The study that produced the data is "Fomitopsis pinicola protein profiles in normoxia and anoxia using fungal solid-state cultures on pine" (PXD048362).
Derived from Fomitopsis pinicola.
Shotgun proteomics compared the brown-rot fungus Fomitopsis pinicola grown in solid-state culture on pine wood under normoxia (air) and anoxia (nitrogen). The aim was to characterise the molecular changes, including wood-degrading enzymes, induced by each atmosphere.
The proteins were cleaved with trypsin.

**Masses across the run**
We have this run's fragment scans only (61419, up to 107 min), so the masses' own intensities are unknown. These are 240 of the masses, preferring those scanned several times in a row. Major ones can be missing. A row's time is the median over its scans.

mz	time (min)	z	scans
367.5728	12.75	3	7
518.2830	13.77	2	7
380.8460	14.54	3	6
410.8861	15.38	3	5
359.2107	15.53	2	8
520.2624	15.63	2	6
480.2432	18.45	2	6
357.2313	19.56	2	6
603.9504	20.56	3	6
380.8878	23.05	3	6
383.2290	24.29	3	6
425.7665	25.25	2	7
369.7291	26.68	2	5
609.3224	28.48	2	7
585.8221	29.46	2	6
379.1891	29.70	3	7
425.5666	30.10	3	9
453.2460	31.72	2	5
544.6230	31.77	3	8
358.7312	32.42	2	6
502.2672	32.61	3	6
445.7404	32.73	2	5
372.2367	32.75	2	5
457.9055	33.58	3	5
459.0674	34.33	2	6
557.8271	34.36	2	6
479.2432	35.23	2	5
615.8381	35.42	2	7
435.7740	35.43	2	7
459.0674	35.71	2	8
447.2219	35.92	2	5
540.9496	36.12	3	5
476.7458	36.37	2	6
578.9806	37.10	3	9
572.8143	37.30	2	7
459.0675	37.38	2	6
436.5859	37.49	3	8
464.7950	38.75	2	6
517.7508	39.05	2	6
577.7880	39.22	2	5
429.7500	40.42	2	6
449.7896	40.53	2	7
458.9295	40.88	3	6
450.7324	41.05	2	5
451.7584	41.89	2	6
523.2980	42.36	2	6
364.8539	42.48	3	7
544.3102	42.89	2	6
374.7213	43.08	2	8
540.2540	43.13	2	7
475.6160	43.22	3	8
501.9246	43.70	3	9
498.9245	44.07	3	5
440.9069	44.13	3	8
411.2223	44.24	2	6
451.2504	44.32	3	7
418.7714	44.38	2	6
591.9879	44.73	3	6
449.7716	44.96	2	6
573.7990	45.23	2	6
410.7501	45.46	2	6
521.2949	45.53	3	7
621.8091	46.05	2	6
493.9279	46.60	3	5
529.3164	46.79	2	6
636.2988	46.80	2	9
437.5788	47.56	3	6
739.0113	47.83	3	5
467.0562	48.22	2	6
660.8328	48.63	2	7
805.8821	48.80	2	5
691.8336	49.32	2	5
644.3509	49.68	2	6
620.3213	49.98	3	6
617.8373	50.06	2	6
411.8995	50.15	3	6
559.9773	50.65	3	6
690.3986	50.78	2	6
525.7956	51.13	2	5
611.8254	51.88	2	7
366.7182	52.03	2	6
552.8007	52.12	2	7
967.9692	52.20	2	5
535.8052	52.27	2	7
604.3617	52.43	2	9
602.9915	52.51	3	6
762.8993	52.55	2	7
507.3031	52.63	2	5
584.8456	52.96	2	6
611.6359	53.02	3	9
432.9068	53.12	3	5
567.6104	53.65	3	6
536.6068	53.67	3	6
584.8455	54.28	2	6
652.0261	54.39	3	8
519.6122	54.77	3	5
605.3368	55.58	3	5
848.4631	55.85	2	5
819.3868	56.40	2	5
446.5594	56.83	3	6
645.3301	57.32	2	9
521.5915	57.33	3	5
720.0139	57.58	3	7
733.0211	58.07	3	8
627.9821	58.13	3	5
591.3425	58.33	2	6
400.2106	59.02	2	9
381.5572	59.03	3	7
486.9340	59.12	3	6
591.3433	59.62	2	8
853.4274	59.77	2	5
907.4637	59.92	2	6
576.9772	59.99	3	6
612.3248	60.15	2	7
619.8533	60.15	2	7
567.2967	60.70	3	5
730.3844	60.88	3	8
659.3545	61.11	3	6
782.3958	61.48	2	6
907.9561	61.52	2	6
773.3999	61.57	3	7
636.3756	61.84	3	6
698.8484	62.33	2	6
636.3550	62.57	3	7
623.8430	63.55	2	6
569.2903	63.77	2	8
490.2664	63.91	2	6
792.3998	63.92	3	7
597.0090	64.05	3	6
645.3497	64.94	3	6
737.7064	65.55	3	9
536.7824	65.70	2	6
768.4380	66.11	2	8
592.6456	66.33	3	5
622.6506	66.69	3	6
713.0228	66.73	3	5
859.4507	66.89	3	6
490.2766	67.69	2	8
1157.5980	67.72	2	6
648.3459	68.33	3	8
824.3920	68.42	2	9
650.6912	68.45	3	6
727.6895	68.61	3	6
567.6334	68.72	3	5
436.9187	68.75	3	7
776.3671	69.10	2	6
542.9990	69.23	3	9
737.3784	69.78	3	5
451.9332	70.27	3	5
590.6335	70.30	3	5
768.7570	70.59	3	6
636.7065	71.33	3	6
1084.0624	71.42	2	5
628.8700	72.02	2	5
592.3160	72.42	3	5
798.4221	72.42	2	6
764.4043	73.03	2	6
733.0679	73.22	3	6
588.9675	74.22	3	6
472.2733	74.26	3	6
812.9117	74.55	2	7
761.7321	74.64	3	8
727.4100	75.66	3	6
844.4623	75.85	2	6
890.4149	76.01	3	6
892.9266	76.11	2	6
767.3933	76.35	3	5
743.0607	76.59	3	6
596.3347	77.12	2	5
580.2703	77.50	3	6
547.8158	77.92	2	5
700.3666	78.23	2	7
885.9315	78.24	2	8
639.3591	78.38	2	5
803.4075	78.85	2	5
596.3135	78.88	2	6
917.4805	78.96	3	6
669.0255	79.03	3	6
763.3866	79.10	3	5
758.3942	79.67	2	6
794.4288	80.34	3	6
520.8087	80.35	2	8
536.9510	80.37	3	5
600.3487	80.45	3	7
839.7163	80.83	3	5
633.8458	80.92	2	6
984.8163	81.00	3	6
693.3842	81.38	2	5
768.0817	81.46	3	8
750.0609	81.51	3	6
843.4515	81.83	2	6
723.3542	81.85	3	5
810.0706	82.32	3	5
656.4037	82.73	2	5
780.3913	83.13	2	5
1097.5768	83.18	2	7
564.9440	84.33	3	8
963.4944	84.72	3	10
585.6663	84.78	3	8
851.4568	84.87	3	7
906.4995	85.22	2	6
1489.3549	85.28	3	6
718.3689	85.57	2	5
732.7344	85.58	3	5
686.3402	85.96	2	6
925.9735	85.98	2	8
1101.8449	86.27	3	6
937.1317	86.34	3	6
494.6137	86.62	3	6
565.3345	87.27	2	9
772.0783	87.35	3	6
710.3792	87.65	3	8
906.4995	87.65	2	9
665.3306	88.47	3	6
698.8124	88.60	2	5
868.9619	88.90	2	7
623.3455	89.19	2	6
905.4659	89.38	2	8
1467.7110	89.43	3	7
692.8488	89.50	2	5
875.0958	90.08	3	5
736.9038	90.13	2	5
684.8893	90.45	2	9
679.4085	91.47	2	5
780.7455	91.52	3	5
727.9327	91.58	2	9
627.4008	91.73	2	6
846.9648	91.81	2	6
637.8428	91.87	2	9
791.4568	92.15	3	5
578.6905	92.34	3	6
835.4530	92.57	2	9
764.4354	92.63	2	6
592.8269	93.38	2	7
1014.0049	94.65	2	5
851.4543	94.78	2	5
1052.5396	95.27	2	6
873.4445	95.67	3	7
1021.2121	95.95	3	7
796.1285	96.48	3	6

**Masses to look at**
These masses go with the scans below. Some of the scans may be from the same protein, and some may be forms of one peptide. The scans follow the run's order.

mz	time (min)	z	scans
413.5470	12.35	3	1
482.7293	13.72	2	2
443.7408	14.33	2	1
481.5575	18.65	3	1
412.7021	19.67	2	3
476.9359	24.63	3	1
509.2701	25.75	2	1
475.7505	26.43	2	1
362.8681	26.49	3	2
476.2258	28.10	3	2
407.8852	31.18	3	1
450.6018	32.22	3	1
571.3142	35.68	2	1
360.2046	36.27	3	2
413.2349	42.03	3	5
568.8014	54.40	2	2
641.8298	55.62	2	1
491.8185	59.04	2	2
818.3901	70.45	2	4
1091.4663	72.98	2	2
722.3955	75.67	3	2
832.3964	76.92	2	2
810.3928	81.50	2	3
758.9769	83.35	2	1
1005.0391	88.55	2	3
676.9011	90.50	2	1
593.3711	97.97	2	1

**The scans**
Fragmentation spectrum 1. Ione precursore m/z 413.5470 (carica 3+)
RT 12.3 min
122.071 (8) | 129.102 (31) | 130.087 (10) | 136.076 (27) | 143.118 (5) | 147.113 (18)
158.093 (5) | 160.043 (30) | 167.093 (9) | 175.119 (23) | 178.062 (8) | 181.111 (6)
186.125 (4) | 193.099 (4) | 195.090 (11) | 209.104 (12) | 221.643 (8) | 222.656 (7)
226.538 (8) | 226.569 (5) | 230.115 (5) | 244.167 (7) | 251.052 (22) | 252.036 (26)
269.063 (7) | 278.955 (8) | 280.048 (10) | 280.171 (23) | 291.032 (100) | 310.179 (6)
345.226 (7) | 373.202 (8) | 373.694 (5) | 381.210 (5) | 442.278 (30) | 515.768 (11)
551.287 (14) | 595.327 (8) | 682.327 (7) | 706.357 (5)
Assignment: HAAVDADDRLR 0.99
Protein: NAD-binding protein (FOMPIDRAFT_162706, S8DME1, Fomitopsis schrenkii)
Matched peaks:
- y1-NH3, 158.093
- y1, 175.119
- a2, 181.111
- b2, 209.104
- y3^2, 222.656
- y4^2, 280.171
- y6^2, 373.202
- y9^2, 515.768
- y10^2, 551.287

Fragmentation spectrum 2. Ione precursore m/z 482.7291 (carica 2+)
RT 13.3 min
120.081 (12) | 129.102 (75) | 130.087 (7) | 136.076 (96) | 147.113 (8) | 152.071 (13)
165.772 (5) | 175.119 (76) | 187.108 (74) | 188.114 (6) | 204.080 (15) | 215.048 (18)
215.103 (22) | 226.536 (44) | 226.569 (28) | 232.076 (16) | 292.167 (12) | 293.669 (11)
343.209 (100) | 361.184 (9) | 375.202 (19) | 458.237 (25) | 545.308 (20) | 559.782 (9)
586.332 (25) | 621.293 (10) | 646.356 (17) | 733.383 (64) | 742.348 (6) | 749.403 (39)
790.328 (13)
Assignment: AC(+57.02)STAIADR 0.90
Protein: Meiotically up-regulated protein Msb1/Mug8 domain-containing protein (FOMPIDRAFT_1060869, S8E7G0, Fomitopsis schrenkii)
Matched peaks:
- y1, 175.119
- a2, 204.080
- b2, 232.076
- y3, 361.184
- y5, 545.308
- y6, 646.356
- y7, 733.383
- b8, 790.328

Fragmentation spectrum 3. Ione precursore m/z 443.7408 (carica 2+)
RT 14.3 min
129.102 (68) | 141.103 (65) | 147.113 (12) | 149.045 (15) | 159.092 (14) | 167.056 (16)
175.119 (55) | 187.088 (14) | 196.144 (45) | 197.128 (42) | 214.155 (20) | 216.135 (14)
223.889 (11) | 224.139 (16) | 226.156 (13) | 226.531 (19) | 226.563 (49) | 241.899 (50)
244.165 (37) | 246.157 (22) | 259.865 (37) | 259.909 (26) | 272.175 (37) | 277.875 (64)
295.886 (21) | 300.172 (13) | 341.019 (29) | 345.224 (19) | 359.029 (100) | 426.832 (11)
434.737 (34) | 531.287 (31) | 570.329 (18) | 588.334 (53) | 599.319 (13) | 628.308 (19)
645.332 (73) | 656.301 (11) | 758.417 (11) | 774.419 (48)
Assignment: QLNGEVAR 0.99
Protein: Protein kinase domain-containing protein (FOMPIDRAFT_1154493, S8ESK7, Fomitopsis schrenkii)
Matched peaks:
- y1, 175.119
- a2, 214.155
- b2-H2O, 224.139
- y2, 246.157
- y3, 345.224
- precursor-H2O^2, 434.737
- y5, 531.287
- y6-NH3, 628.308
- y6, 645.332
- y7, 758.417

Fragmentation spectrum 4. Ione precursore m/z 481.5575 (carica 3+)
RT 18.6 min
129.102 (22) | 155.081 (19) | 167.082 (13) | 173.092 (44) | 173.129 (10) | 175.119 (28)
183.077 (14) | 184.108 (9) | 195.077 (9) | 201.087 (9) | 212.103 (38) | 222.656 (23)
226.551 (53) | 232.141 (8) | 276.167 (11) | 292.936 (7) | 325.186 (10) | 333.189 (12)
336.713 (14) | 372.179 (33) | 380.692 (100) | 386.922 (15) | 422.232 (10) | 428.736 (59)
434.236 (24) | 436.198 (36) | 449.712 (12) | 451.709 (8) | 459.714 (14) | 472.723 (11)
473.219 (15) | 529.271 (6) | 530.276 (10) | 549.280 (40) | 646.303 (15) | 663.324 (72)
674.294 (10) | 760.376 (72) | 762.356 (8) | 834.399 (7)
Assignment: EM(+15.99)GFKDGEVTTGR 0.90
Protein: Intradiol ring-cleavage dioxygenases domain-containing protein (FOMPIDRAFT_1123737, S8FNJ1, Fomitopsis schrenkii)
Matched peaks:
- y1, 175.119
- y2, 232.141
- y3, 333.189
- y4, 434.236
- y8, 834.399
Probably co-isolated: EAPNLC(+57.02)TR/2 at m/z 480.73, with b2 201.087, y2 276.167, y3 436.198, y4 549.280, y5 663.324, y6 760.376

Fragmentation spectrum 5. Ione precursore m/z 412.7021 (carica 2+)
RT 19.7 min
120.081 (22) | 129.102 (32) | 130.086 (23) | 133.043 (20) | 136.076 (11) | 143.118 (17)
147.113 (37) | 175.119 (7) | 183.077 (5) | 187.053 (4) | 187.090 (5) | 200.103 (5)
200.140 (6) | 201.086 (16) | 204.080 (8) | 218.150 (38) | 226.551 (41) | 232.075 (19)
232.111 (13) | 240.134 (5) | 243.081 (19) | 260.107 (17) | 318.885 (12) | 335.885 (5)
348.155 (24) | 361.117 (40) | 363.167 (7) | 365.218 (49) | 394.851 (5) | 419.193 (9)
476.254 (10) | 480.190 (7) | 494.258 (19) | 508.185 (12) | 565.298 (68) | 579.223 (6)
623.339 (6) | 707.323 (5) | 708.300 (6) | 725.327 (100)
Assignment: VC(+57.02)AEFAK 0.99
Protein: tripeptidyl-peptidase II (FOMPIDRAFT_1051112, S8E120, Fomitopsis schrenkii)
Matched peaks:
- imm(F), 120.081
- y1-H2O, 129.102
- y1-NH3, 130.086
- imm(C(cam)), 133.043
- y1, 147.113
- internal-AE-H2O, 183.077
- y2-H2O, 200.140
- internal-AE, 201.086
- internal-C(+57.02)A-CO, 204.080
- y2, 218.150
- internal-C(+57.02)A, 232.075
- a2, 232.111
- b2, 260.107
- internal-AEF, 348.155
- internal-C(+57.02)AE, 361.117
- y6^2, 363.167
- y3, 365.218
- internal-AEFA, 419.193
- y4-H2O, 476.254
- y4, 494.258
- internal-C(+57.02)AEF, 508.185
- y5, 565.298
- y6-H2O, 707.323
- y6-NH3, 708.300
- y6, 725.327

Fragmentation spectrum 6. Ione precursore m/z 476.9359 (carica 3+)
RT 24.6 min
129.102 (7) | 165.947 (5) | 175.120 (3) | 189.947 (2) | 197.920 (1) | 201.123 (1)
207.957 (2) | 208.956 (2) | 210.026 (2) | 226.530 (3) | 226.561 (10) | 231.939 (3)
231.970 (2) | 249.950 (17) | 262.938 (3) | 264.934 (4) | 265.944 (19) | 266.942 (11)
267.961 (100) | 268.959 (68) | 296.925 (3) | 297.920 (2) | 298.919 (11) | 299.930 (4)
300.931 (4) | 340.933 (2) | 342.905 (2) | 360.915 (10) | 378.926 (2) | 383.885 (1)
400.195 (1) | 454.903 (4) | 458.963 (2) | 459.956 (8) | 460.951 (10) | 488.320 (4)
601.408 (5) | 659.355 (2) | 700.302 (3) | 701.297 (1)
Assignment: RNENADKLSLLR 0.90
Protein: Protein kinase domain-containing protein (FOMPIDRAFT_1154493, S8ESK7, Fomitopsis schrenkii)
Matched peaks:
- y1, 175.120
- b3, 400.195
- y4, 488.320
- y5, 601.408
- b6, 700.302

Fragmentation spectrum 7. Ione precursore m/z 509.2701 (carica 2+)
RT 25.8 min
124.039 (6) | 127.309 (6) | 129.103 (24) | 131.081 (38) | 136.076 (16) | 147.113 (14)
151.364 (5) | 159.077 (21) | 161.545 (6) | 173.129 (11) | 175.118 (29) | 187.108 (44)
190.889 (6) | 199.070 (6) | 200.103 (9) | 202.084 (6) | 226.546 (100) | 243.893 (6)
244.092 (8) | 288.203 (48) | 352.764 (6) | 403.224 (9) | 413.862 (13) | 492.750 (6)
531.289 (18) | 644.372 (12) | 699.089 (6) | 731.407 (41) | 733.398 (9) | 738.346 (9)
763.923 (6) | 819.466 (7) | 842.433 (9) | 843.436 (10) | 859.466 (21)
Assignment: SAQSLQDLR 0.99
Protein: NAD-binding protein (FOMPIDRAFT_162706, S8DME1, Fomitopsis schrenkii)
Matched peaks:
- a2, 131.081
- b2, 159.077
- y1, 175.118
- internal-AQ, 200.103
- internal-QD, 244.092
- y2, 288.203
- y4, 531.289
- y5, 644.372
- y6, 731.407
- y7-NH3, 842.433
- y7-NH3+i, 843.436
- y7, 859.466

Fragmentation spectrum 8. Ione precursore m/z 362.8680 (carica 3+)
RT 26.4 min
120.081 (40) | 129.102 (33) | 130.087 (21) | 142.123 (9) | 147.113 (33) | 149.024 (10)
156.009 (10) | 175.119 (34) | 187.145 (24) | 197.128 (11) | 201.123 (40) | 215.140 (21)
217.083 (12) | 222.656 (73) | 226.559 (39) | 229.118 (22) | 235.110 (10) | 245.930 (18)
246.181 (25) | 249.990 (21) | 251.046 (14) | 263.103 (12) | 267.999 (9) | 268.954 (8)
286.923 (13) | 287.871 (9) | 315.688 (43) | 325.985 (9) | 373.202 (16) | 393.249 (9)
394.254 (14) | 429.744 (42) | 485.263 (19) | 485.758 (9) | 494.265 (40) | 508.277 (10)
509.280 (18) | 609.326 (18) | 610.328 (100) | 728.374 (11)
Assignment: VELDADIRR 0.99
Protein: AB hydrolase-1 domain-containing protein (FOMPIDRAFT_1050327, S8E3P9, Fomitopsis schrenkii)
Matched peaks:
- y1, 175.119
- a2, 201.123
- y3^2, 222.656
- b2, 229.118
- y5^2, 315.688
- y6^2, 373.202
- y7^2, 429.744
- y8-H2O^2, 485.263
- y8^2, 494.265
- y6-NH3, 728.374

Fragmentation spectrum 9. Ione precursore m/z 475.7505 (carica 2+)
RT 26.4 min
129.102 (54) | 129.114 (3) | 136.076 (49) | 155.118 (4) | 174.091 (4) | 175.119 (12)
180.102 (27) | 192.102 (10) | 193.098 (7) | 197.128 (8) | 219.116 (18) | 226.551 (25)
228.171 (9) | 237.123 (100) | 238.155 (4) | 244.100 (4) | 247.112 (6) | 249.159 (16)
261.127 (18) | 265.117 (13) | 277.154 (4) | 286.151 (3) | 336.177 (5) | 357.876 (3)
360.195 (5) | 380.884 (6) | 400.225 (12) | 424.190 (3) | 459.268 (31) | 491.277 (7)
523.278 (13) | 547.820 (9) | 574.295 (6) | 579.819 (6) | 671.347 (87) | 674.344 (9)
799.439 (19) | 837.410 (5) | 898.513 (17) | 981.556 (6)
Assignment: LYEEQLR 0.20 / LYQEEIR 0.05
Protein: NAD-binding protein (FOMPIDRAFT_162706, S8DME1, Fomitopsis schrenkii), if the peptide is right
Matched peaks for the leading candidate:
- imm(R), 129.114
- imm(Y), 136.076
- y1, 175.119
- a2, 249.159
- b2, 277.154
- y5, 674.344
- y6, 837.410
Probably co-isolated: TYIM(+15.99)VKPDGVQR/3 at m/z 474.92, with b2 265.117, y4 459.268, y5 574.295, y6 671.347, y7 799.439, y8 898.513

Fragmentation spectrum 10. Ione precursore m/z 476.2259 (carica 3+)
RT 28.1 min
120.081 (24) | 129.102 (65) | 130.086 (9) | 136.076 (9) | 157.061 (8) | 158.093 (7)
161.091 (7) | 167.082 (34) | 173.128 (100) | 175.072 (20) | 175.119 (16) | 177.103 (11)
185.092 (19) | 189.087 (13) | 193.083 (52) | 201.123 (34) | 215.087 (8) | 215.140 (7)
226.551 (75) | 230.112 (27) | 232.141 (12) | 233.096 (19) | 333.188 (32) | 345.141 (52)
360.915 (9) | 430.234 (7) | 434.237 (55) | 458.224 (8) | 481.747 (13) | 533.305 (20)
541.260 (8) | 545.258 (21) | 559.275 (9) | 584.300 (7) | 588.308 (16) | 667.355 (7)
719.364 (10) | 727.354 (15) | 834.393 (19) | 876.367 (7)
Compared with scan 4, this peptide measures about 15.99 Da lighter. Recurring here: scan 4's y1, y2, y3, y4 and y8.
Assignment: EMGFKDGEVTTGR 0.99
Protein: Intradiol ring-cleavage dioxygenases domain-containing protein (FOMPIDRAFT_1123737, S8FNJ1, Fomitopsis schrenkii)
Matched peaks:
- imm(F), 120.081
- y1-NH3, 158.093
- y1, 175.119
- y2, 232.141
- a2, 233.096
- y3, 333.188
- y4, 434.237
- y9^2, 481.747
- y5, 533.305
- y7, 719.364
- y8, 834.393

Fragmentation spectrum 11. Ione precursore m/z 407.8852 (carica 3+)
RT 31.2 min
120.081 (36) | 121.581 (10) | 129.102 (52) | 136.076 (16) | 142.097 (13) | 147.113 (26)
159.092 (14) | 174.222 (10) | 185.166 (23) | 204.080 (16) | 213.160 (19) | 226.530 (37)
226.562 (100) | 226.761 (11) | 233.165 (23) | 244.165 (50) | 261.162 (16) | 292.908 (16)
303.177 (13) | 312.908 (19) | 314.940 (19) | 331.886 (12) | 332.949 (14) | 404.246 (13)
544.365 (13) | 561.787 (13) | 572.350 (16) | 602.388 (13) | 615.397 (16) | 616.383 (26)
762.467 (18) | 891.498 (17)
Compared with scan 5, the neutral mass is about 397.24 Da heavier. Shifted by that mass, divided by the ion's charge: scan 5's y1 to 544.365 (y5 here), y2 to 615.397 (y6 here), y3 to 762.467 (y7 here), y4 to 891.498 (y8 here), y6^2 to 561.787 (y10^2 here).
Assignment: VC(+57.02)AEFAKLGAR 0.99
Protein: tripeptidyl-peptidase II (FOMPIDRAFT_1051112, S8E120, Fomitopsis schrenkii)
Matched peaks:
- imm(F), 120.081
- y3, 303.177
- y5, 544.365
- y10^2, 561.787
- y6, 615.397
- y7, 762.467
- y8, 891.498

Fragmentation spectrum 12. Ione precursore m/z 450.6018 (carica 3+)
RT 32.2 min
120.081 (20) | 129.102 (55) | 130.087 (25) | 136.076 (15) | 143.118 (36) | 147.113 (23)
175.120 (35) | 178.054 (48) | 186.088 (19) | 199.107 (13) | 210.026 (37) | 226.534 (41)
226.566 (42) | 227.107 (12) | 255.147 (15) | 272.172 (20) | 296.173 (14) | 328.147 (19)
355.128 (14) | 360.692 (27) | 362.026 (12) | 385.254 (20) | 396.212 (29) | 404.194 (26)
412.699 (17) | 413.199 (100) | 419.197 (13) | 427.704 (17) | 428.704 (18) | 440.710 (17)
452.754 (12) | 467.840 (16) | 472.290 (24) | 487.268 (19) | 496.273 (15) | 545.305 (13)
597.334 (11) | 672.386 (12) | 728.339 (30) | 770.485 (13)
Assignment: RLSPHEALSLVK 0.99
Protein: Meiotically up-regulated protein Msb1/Mug8 domain-containing protein (FOMPIDRAFT_1060869, S8E7G0, Fomitopsis schrenkii)
Matched peaks:
- y1-H2O, 129.102
- y1-NH3, 130.087
- y1, 147.113
- b5^2, 296.173
- b6^2, 360.692
- b7^2, 396.212
- b8^2, 452.754
- b9-H2O^2, 487.268
- b9^2, 496.273

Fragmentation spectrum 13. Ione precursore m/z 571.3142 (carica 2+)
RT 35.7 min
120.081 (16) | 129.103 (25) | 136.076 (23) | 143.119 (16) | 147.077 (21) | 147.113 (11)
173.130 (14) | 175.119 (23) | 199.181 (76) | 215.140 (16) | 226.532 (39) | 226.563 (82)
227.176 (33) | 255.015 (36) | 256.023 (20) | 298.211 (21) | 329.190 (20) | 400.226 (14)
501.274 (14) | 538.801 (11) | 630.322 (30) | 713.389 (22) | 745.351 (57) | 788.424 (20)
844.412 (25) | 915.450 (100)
Assignment: LIAVDETAPGR 0.99
Protein: Uncharacterized protein (FOMPIDRAFT_1159803, S8EE08, Fomitopsis schrenkii)
Matched peaks:
- y1, 175.119
- a2, 199.181
- b2, 227.176
- b3, 298.211
- y3, 329.190
- y4, 400.226
- y5, 501.274
- y6, 630.322
- y7, 745.351
- y8, 844.412
- y9, 915.450

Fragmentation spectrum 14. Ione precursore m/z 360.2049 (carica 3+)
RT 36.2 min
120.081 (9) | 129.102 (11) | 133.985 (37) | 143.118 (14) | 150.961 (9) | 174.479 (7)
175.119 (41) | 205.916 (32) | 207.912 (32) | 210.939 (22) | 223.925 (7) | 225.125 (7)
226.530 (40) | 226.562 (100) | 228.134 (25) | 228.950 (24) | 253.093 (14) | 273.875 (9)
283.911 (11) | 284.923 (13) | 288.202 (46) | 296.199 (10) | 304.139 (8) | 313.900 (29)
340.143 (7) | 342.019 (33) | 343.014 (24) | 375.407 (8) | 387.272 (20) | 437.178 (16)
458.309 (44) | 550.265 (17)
Assignment: SPHDLAAVLR 0.99
Protein: Meiotically up-regulated protein Msb1/Mug8 domain-containing protein (FOMPIDRAFT_1060869, S8E7G0, Fomitopsis schrenkii)
Matched peaks:
- y1, 175.119
- y2, 288.202
- b3-H2O, 304.139
- y3, 387.272
- b4, 437.178
- y4, 458.309
- b5, 550.265

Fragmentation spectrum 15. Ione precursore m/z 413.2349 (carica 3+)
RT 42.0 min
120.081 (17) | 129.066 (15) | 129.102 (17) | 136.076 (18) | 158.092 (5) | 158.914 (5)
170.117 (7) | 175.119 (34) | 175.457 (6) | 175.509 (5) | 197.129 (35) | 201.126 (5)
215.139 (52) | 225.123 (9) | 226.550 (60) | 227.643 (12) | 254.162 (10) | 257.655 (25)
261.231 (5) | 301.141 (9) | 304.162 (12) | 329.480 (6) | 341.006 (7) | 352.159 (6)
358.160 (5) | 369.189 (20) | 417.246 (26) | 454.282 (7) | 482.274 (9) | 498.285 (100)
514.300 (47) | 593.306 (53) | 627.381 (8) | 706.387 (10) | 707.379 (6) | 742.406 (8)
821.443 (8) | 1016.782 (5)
Assignment: EIPRDLPLER 0.99
Protein: Intradiol ring-cleavage dioxygenases domain-containing protein (FOMPIDRAFT_1123737, S8FNJ1, Fomitopsis schrenkii)
Matched peaks:
- y1-NH3, 158.092
- y1, 175.119
- a2, 215.139
- b2-H2O, 225.123
- internal-PR, 254.162
- y4^2, 257.655
- y2, 304.162
- internal-PRD, 369.189
- y3, 417.246
- internal-IPRD, 482.274
- y8^2, 498.285
- y4, 514.300
- b5-H2O, 593.306
- y5, 627.381
- b6-H2O, 706.387
- b6-NH3, 707.379
- y6, 742.406
- b7, 821.443

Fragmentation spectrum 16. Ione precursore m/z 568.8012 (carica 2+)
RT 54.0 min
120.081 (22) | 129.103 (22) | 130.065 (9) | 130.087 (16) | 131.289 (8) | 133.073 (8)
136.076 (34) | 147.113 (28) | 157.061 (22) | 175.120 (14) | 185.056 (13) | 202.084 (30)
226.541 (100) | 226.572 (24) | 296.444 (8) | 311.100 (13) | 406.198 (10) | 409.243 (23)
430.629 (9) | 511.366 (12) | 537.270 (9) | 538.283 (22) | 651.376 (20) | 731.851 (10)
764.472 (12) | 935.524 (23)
Assignment: SNGNLLEYVK 0.99
Protein: Protein kinase domain-containing protein (FOMPIDRAFT_1154493, S8ESK7, Fomitopsis schrenkii)
Matched peaks:
- y1-H2O, 129.103
- y1-NH3, 130.087
- imm(Y), 136.076
- y1, 147.113
- b2-NH3, 185.056
- b2, 202.084
- internal-LEY, 406.198
- y3, 409.243
- y4, 538.283
- y5, 651.376
- y8, 935.524

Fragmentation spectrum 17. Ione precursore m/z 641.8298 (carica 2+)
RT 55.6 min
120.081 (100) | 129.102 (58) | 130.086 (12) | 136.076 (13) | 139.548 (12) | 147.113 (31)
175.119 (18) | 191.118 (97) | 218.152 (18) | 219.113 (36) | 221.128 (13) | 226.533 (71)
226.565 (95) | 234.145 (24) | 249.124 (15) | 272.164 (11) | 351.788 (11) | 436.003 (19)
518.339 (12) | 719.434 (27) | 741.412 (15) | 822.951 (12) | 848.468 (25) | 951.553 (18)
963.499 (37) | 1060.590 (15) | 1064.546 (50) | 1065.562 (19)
Assignment: AFTDETTGLLSK 0.99
Protein: Meiotically up-regulated protein Msb1/Mug8 domain-containing protein (FOMPIDRAFT_1060869, S8E7G0, Fomitopsis schrenkii)
Matched peaks:
- imm(F), 120.081
- y1-H2O, 129.102
- y1-NH3, 130.086
- y1, 147.113
- a2, 191.118
- b2, 219.113
- internal-FT-CO, 221.128
- y2, 234.145
- internal-FT, 249.124
- y7, 719.434
- y8, 848.468
- y9, 963.499
- y10, 1064.546

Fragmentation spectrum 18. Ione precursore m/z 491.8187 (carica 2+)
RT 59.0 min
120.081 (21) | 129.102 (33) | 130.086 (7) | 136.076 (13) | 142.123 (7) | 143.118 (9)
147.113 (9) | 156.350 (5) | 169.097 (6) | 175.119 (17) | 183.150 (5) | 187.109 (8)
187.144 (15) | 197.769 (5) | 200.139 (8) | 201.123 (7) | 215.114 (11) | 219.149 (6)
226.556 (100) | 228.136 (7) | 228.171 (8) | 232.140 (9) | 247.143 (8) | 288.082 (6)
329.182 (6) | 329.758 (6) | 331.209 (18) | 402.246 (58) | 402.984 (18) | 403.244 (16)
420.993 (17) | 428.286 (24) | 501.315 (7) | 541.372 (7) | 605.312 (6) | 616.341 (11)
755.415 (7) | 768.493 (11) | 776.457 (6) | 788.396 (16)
Assignment: LTNILPAIK 0.90
Protein: Protein kinase domain-containing protein (FOMPIDRAFT_1154493, S8ESK7, Fomitopsis schrenkii)
Matched peaks:
- y1-H2O, 129.102
- y1-NH3, 130.086
- y1, 147.113
- a2, 187.144
- b3, 329.182
- y4, 428.286
- y5, 541.372
- y7, 768.493
Probably co-isolated: VKFVIVGDDVAVGR/3 at m/z 491.95, with y1 175.119, b2 228.171, y2 232.140, y3 331.209, y4 402.246, y5 501.315, y6 616.341

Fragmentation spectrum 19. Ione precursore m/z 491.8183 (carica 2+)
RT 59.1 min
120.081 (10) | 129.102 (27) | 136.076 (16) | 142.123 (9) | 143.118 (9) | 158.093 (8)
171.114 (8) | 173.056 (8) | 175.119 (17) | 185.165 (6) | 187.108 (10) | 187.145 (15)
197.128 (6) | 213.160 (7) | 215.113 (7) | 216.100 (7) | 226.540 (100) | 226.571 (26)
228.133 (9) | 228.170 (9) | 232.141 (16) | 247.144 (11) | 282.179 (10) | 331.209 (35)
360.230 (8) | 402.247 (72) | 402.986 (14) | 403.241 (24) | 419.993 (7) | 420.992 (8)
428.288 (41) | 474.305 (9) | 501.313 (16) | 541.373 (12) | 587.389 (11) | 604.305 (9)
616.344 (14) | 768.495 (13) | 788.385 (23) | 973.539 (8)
Same precursor as scan 18 and at about the same time. Recurring here: scan 18's y4, y5 and y7.
Assignment: LTNILPAIK 0.90
Protein: Protein kinase domain-containing protein (FOMPIDRAFT_1154493, S8ESK7, Fomitopsis schrenkii)
Matched peaks:
- y1-H2O, 129.102
- a2, 187.145
- b2-H2O, 197.128
- y4, 428.288
- y5, 541.373
- y7, 768.495
Probably co-isolated: VKFVIVGDDVAVGR/3 at m/z 491.95, with y1 175.119, b2 228.170, y2 232.141, y3 331.209, y4 402.247, b4 474.305, y5 501.313, b5 587.389, y6 616.344, y8 788.385, b9 973.539

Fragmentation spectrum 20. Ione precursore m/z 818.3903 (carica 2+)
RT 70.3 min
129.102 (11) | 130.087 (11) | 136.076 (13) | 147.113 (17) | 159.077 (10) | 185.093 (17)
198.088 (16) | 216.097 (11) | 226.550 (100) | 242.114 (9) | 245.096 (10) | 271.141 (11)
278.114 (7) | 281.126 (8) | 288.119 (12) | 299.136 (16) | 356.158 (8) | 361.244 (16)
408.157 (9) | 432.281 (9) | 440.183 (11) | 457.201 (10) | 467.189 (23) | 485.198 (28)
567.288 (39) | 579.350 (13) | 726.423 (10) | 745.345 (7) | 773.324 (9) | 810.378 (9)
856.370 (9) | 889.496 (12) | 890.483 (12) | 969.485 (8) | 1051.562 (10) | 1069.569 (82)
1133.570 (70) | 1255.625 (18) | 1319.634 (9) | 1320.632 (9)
Assignment: GGTTGEPM(+15.99)YFFATIK 0.99
Protein: Intradiol ring-cleavage dioxygenases domain-containing protein (FOMPIDRAFT_1123737, S8FNJ1, Fomitopsis schrenkii)
Matched peaks:
- y1-H2O, 129.102
- y1-NH3, 130.087
- imm(Y), 136.076
- y1, 147.113
- internal-GT, 159.077
- b3-H2O, 198.088
- b3, 216.097
- internal-PM(+15.99), 245.096
- internal-TGE, 288.119
- b4-H2O, 299.136
- b5-H2O, 356.158
- y3, 361.244
- internal-PM(+15.99)Y, 408.157
- y4, 432.281
- b6-H2O, 485.198
- y9^2, 567.288
- y5, 579.350
- y6, 726.423
- y9-CH4SO, 1069.569
- y9, 1133.570
- y11, 1319.634
- y11+i, 1320.632

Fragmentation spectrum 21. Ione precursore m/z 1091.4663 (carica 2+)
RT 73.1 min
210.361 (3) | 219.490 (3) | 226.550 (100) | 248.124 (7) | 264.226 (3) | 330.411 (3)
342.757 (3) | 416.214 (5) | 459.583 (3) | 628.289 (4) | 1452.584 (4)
Assignment: GVSLM(+15.99)FSSGDGGVGDGDPDPATQ 0.60
Protein: tripeptidyl-peptidase II (FOMPIDRAFT_1051112, S8E120, Fomitopsis schrenkii), if the peptide is right
Matched peaks:
- y2, 248.124
- y4, 416.214
- y6, 628.289

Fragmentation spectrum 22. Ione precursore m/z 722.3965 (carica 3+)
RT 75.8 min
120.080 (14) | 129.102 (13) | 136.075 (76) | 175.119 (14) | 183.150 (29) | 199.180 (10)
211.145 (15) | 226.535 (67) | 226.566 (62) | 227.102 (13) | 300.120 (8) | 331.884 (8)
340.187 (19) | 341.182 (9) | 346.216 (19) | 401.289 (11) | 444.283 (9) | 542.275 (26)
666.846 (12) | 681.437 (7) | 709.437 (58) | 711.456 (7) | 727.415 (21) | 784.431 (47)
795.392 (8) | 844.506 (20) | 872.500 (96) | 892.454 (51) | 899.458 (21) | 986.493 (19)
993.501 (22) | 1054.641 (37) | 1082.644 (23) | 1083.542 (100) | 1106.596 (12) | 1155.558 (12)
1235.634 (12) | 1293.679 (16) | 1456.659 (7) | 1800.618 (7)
Assignment: RGILPTAYPIPSDGPGGDLLR 0.90
Protein: Intradiol ring-cleavage dioxygenases domain-containing protein (FOMPIDRAFT_1123737, S8FNJ1, Fomitopsis schrenkii)
Matched peaks:
- imm(Y), 136.075
- y1, 175.119
- internal-LP-CO, 183.150
- internal-LP, 211.145
- internal-PSD, 300.120
- b7-H2O^2, 346.216
- y3, 401.289
- y11^2, 542.275
- a7, 681.437
- b7, 709.437
- y7, 727.415
- y8, 784.431
- a8, 844.506
- b8, 872.500
- y9, 899.458
- y10, 986.493
- a10, 1054.641
- b10, 1082.644
- y11, 1083.542
- y13, 1293.679

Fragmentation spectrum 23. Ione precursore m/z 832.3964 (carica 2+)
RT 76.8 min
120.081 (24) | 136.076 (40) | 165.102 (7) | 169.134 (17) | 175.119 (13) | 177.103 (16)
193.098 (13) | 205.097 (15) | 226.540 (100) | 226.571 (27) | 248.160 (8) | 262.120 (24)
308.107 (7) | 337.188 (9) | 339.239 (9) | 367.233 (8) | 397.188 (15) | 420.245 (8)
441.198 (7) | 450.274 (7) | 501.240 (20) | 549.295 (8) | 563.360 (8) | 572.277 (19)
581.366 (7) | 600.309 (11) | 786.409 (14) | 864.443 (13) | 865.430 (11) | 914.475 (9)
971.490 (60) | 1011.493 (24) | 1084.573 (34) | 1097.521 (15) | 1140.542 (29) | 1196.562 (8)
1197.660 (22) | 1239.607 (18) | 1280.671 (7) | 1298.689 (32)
Assignment: GFGYVEFSDIETATK 0.99
Protein: RRM domain-containing protein (FOMPIDRAFT_1050281, S8E3L7, Fomitopsis schrenkii)
Matched peaks:
- imm(F), 120.081
- imm(Y), 136.076
- a2, 177.103
- b2, 205.097
- y2, 248.160
- b3, 262.120
- y4, 420.245
- y5, 549.295
- y8, 864.443
- y9, 1011.493
- y10, 1140.542
- y11, 1239.607

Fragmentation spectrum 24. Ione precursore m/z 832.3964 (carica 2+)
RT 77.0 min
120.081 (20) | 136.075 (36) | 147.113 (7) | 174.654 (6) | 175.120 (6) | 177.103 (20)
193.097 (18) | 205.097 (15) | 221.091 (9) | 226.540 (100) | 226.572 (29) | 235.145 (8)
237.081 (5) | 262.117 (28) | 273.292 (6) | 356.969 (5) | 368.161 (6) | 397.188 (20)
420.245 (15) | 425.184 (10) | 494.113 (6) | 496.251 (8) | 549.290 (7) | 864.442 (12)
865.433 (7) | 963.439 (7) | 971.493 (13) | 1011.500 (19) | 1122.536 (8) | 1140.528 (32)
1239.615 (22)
Same precursor as scan 23 and at about the same time. Recurring here: that scan's b2, b3, y4, y5, y8, y9, y10 and y11.
Assignment: GFGYVEFSDIETATK 0.99
Protein: RRM domain-containing protein (FOMPIDRAFT_1050281, S8E3L7, Fomitopsis schrenkii)
Matched peaks:
- imm(F), 120.081
- imm(Y), 136.075
- y1, 147.113
- a2, 177.103
- internal-GY-CO, 193.097
- b2, 205.097
- internal-GY, 221.091
- b3, 262.117
- internal-FGY, 368.161
- a4, 397.188
- y4, 420.245
- b4, 425.184
- y5, 549.290
- y8, 864.442
- y9, 1011.500
- y10-H2O, 1122.536
- y10, 1140.528
- y11, 1239.615

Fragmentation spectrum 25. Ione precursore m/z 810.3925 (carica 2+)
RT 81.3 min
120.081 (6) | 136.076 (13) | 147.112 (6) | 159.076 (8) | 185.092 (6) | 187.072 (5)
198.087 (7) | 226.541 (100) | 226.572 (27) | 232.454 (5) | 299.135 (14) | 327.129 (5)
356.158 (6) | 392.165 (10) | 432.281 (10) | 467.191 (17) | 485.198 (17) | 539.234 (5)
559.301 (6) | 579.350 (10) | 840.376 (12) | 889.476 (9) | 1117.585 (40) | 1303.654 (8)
Relative to scan 20, the neutral mass is about 16.00 Da lighter. Recurring here: scan 20's y1, y4 and y5. Shifted by that mass, divided by the ion's charge: that scan's y9 to 1117.585, y9^2 to 559.301, y11 to 1303.654.
Assignment: GGTTGEPMYFFATIK 0.90
Protein: Intradiol ring-cleavage dioxygenases domain-containing protein (FOMPIDRAFT_1123737, S8FNJ1, Fomitopsis schrenkii)
Matched peaks:
- imm(F), 120.081
- imm(Y), 136.076
- y1, 147.112
- internal-GT, 159.076
- internal-GE, 187.072
- b3-H2O, 198.087
- b4-H2O, 299.135
- b5-H2O, 356.158
- internal-PMY, 392.165
- y4, 432.281
- b6-H2O, 485.198
- internal-PMYF, 539.234
- y9^2, 559.301
- y5, 579.350
- y7, 889.476
- y9, 1117.585
- y11, 1303.654

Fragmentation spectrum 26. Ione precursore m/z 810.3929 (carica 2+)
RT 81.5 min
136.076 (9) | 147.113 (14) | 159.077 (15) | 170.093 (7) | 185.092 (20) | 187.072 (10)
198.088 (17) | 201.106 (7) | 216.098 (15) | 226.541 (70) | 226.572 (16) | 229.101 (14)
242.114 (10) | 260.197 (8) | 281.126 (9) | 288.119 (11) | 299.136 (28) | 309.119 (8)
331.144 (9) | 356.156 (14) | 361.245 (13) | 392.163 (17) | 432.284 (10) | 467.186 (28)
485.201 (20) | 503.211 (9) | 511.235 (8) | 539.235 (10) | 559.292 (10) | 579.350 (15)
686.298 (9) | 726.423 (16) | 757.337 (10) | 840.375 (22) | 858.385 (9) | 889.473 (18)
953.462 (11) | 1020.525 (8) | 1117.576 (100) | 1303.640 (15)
The same precursor as scan 25 and at about the same time. The peaks in common include scan 25's y1, y4, y5, y9, y9^2 and y11.
Assignment: GGTTGEPMYFFATIK 0.99
Protein: Intradiol ring-cleavage dioxygenases domain-containing protein (FOMPIDRAFT_1123737, S8FNJ1, Fomitopsis schrenkii)
Matched peaks:
- imm(Y), 136.076
- y1, 147.113
- internal-GT, 159.077
- internal-GE, 187.072
- b3-H2O, 198.088
- internal-PM-CO, 201.106
- b3, 216.098
- internal-PM, 229.101
- y2, 260.197
- internal-TGE, 288.119
- b4-H2O, 299.136
- b5-H2O, 356.156
- y3, 361.245
- internal-PMY, 392.163
- y4, 432.284
- b6-H2O, 485.201
- b6, 503.211
- internal-PMYF, 539.235
- y9^2, 559.292
- y5, 579.350
- internal-PMYFF, 686.298
- y6, 726.423
- internal-PMYFFA, 757.337
- y8, 1020.525
- y9, 1117.576
- y11, 1303.640

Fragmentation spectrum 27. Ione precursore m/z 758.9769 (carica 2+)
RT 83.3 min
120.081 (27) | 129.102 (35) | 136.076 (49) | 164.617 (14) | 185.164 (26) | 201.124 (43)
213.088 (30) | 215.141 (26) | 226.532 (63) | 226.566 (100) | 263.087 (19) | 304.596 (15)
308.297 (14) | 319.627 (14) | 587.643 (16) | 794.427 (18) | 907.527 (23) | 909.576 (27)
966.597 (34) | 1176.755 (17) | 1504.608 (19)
Assignment: VLAGPLGPSLAPAILK 0.60
Protein: Cytochrome b-c1 complex subunit 7 (FOMPIDRAFT_158942, S8EP30, Fomitopsis schrenkii), if the peptide is right
Matched peaks:
- y1-H2O, 129.102
- a2, 185.164
- y9, 909.576
- y10, 966.597
- y12, 1176.755

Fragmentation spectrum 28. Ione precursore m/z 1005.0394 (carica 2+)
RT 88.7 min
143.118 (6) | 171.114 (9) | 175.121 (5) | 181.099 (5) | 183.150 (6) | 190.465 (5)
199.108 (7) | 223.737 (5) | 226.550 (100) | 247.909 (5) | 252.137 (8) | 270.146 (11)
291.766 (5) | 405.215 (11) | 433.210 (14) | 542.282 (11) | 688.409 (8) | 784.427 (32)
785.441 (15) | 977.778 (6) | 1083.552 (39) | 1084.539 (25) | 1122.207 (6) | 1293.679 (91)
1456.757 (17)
Against scan 22, the neutral mass is about 156.10 Da lighter. Shared peaks include scan 22's y1, y8, y11, y11^2 and y13.
Assignment: GILPTAYPIPSDGPGGDLLR 0.90
Protein: Intradiol ring-cleavage dioxygenases domain-containing protein (FOMPIDRAFT_1123737, S8FNJ1, Fomitopsis schrenkii)
Matched peaks:
- a2, 143.118
- b2, 171.114
- y1, 175.121
- internal-PT-H2O, 181.099
- internal-PT, 199.108
- internal-PTA-H2O, 252.137
- internal-PTA, 270.146
- internal-PTAY, 433.210
- y11^2, 542.282
- y8, 784.427
- y11, 1083.552
- y13, 1293.679
- y14, 1456.757

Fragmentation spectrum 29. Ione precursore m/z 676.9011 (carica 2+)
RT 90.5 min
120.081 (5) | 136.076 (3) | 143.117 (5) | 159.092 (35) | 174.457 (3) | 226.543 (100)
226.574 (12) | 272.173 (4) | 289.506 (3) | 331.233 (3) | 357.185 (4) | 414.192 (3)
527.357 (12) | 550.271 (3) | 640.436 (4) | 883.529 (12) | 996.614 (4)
Assignment: GLWLNEIPVALK 0.90
Protein: Protein kinase domain-containing protein (FOMPIDRAFT_1154493, S8ESK7, Fomitopsis schrenkii)
Matched peaks:
- a2, 143.117
- imm(W), 159.092
- y3, 331.233
- y5, 527.357
- y6, 640.436
- y8, 883.529
- y9, 996.614

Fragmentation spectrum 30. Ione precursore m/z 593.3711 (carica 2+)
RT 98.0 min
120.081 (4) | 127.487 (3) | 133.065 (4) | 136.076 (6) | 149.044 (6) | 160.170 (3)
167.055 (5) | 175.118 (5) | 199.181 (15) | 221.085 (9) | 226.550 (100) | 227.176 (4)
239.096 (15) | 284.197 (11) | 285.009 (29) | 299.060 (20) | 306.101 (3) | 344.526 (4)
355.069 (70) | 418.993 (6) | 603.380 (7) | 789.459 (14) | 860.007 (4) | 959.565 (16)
Assignment: LLGLWLLTTR 0.99
Protein: Meiotically up-regulated protein Msb1/Mug8 domain-containing protein (FOMPIDRAFT_1060869, S8E7G0, Fomitopsis schrenkii)
Matched peaks:
- y1, 175.118
- a2, 199.181
- b2, 227.176
- b3, 284.197
- y5, 603.380
- y6, 789.459
- y8, 959.565

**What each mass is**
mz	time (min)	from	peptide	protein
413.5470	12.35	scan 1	HAAVDADDRLR	NAD-binding protein (S8DME1)
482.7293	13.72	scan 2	AC(+57.02)STAIADR	Meiotically up-regulated protein Msb1/Mug8 domain-containing protein (S8E7G0)
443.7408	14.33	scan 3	QLNGEVAR	Protein kinase domain-containing protein (S8ESK7)
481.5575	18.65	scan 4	EM(+15.99)GFKDGEVTTGR	Intradiol ring-cleavage dioxygenases domain-containing protein (S8FNJ1)
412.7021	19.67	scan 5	VC(+57.02)AEFAK	tripeptidyl-peptidase II (S8E120)
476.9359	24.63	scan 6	RNENADKLSLLR	Protein kinase domain-containing protein (S8ESK7)
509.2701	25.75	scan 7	SAQSLQDLR	NAD-binding protein (S8DME1)
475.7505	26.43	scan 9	LYEEQLR (only a guess)	NAD-binding protein (S8DME1), if the peptide is right
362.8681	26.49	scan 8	VELDADIRR	AB hydrolase-1 domain-containing protein (S8E3P9)
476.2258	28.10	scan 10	EMGFKDGEVTTGR	Intradiol ring-cleavage dioxygenases domain-containing protein (S8FNJ1)
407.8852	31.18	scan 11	VC(+57.02)AEFAKLGAR	tripeptidyl-peptidase II (S8E120)
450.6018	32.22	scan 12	RLSPHEALSLVK	Meiotically up-regulated protein Msb1/Mug8 domain-containing protein (S8E7G0)
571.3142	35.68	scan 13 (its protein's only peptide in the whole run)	LIAVDETAPGR	Uncharacterized protein (S8EE08) (rests on one peptide)
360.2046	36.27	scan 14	SPHDLAAVLR	Meiotically up-regulated protein Msb1/Mug8 domain-containing protein (S8E7G0)
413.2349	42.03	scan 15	EIPRDLPLER	Intradiol ring-cleavage dioxygenases domain-containing protein (S8FNJ1)
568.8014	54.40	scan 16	SNGNLLEYVK	Protein kinase domain-containing protein (S8ESK7)
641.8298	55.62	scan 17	AFTDETTGLLSK	Meiotically up-regulated protein Msb1/Mug8 domain-containing protein (S8E7G0)
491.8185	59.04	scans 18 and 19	LTNILPAIK	Protein kinase domain-containing protein (S8ESK7)
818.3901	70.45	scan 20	GGTTGEPM(+15.99)YFFATIK	Intradiol ring-cleavage dioxygenases domain-containing protein (S8FNJ1)
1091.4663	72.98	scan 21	GVSLM(+15.99)FSSGDGGVGDGDPDPATQ (uncertain)	tripeptidyl-peptidase II (S8E120), if the peptide is right
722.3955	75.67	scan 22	RGILPTAYPIPSDGPGGDLLR	Intradiol ring-cleavage dioxygenases domain-containing protein (S8FNJ1)
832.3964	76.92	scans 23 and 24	GFGYVEFSDIETATK	RRM domain-containing protein (S8E3L7)
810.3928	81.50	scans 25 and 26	GGTTGEPMYFFATIK	Intradiol ring-cleavage dioxygenases domain-containing protein (S8FNJ1)
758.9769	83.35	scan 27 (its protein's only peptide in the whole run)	VLAGPLGPSLAPAILK (uncertain)	Cytochrome b-c1 complex subunit 7 (S8EP30), if the peptide is right (rests on one peptide)
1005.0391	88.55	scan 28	GILPTAYPIPSDGPGGDLLR	Intradiol ring-cleavage dioxygenases domain-containing protein (S8FNJ1)
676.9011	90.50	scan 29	GLWLNEIPVALK	Protein kinase domain-containing protein (S8ESK7)
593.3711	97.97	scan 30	LLGLWLLTTR	Meiotically up-regulated protein Msb1/Mug8 domain-containing protein (S8E7G0)

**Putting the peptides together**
- Scans 1 and 7: 2 peptides of NAD-binding protein (FOMPIDRAFT_162706, S8DME1, Fomitopsis schrenkii). These scans cover residues 38-46 and 69-79 of its 249 residues. Scan 9 may belong here too.
- Scans 2, 12, 14, 17 and 30: 5 peptides of Meiotically up-regulated protein Msb1/Mug8 domain-containing protein (FOMPIDRAFT_1060869, S8E7G0, Fomitopsis schrenkii). These scans cover residues 133-153, 213-222, 307-316 and 463-474 of its 1129 residues.
- Scans 3, 6, 16, 18, 19 and 29: 5 peptides of Protein kinase domain-containing protein (FOMPIDRAFT_1154493, S8ESK7, Fomitopsis schrenkii). These scans cover residues 105-121, 138-149 and 201-222 of its 376 residues.
- Scans 4, 10, 15, 20, 22, 25, 26 and 28: 5 peptides of Intradiol ring-cleavage dioxygenases domain-containing protein (FOMPIDRAFT_1123737, S8FNJ1, Fomitopsis schrenkii). These scans cover residues 24-33, 156-170, 220-240 and 303-315 of its 345 residues.
- Scans 5 and 11: 2 peptides of tripeptidyl-peptidase II (FOMPIDRAFT_1051112, S8E120, Fomitopsis schrenkii). These scans cover residues 394-404 of its 620 residues. Scan 21 may belong here too.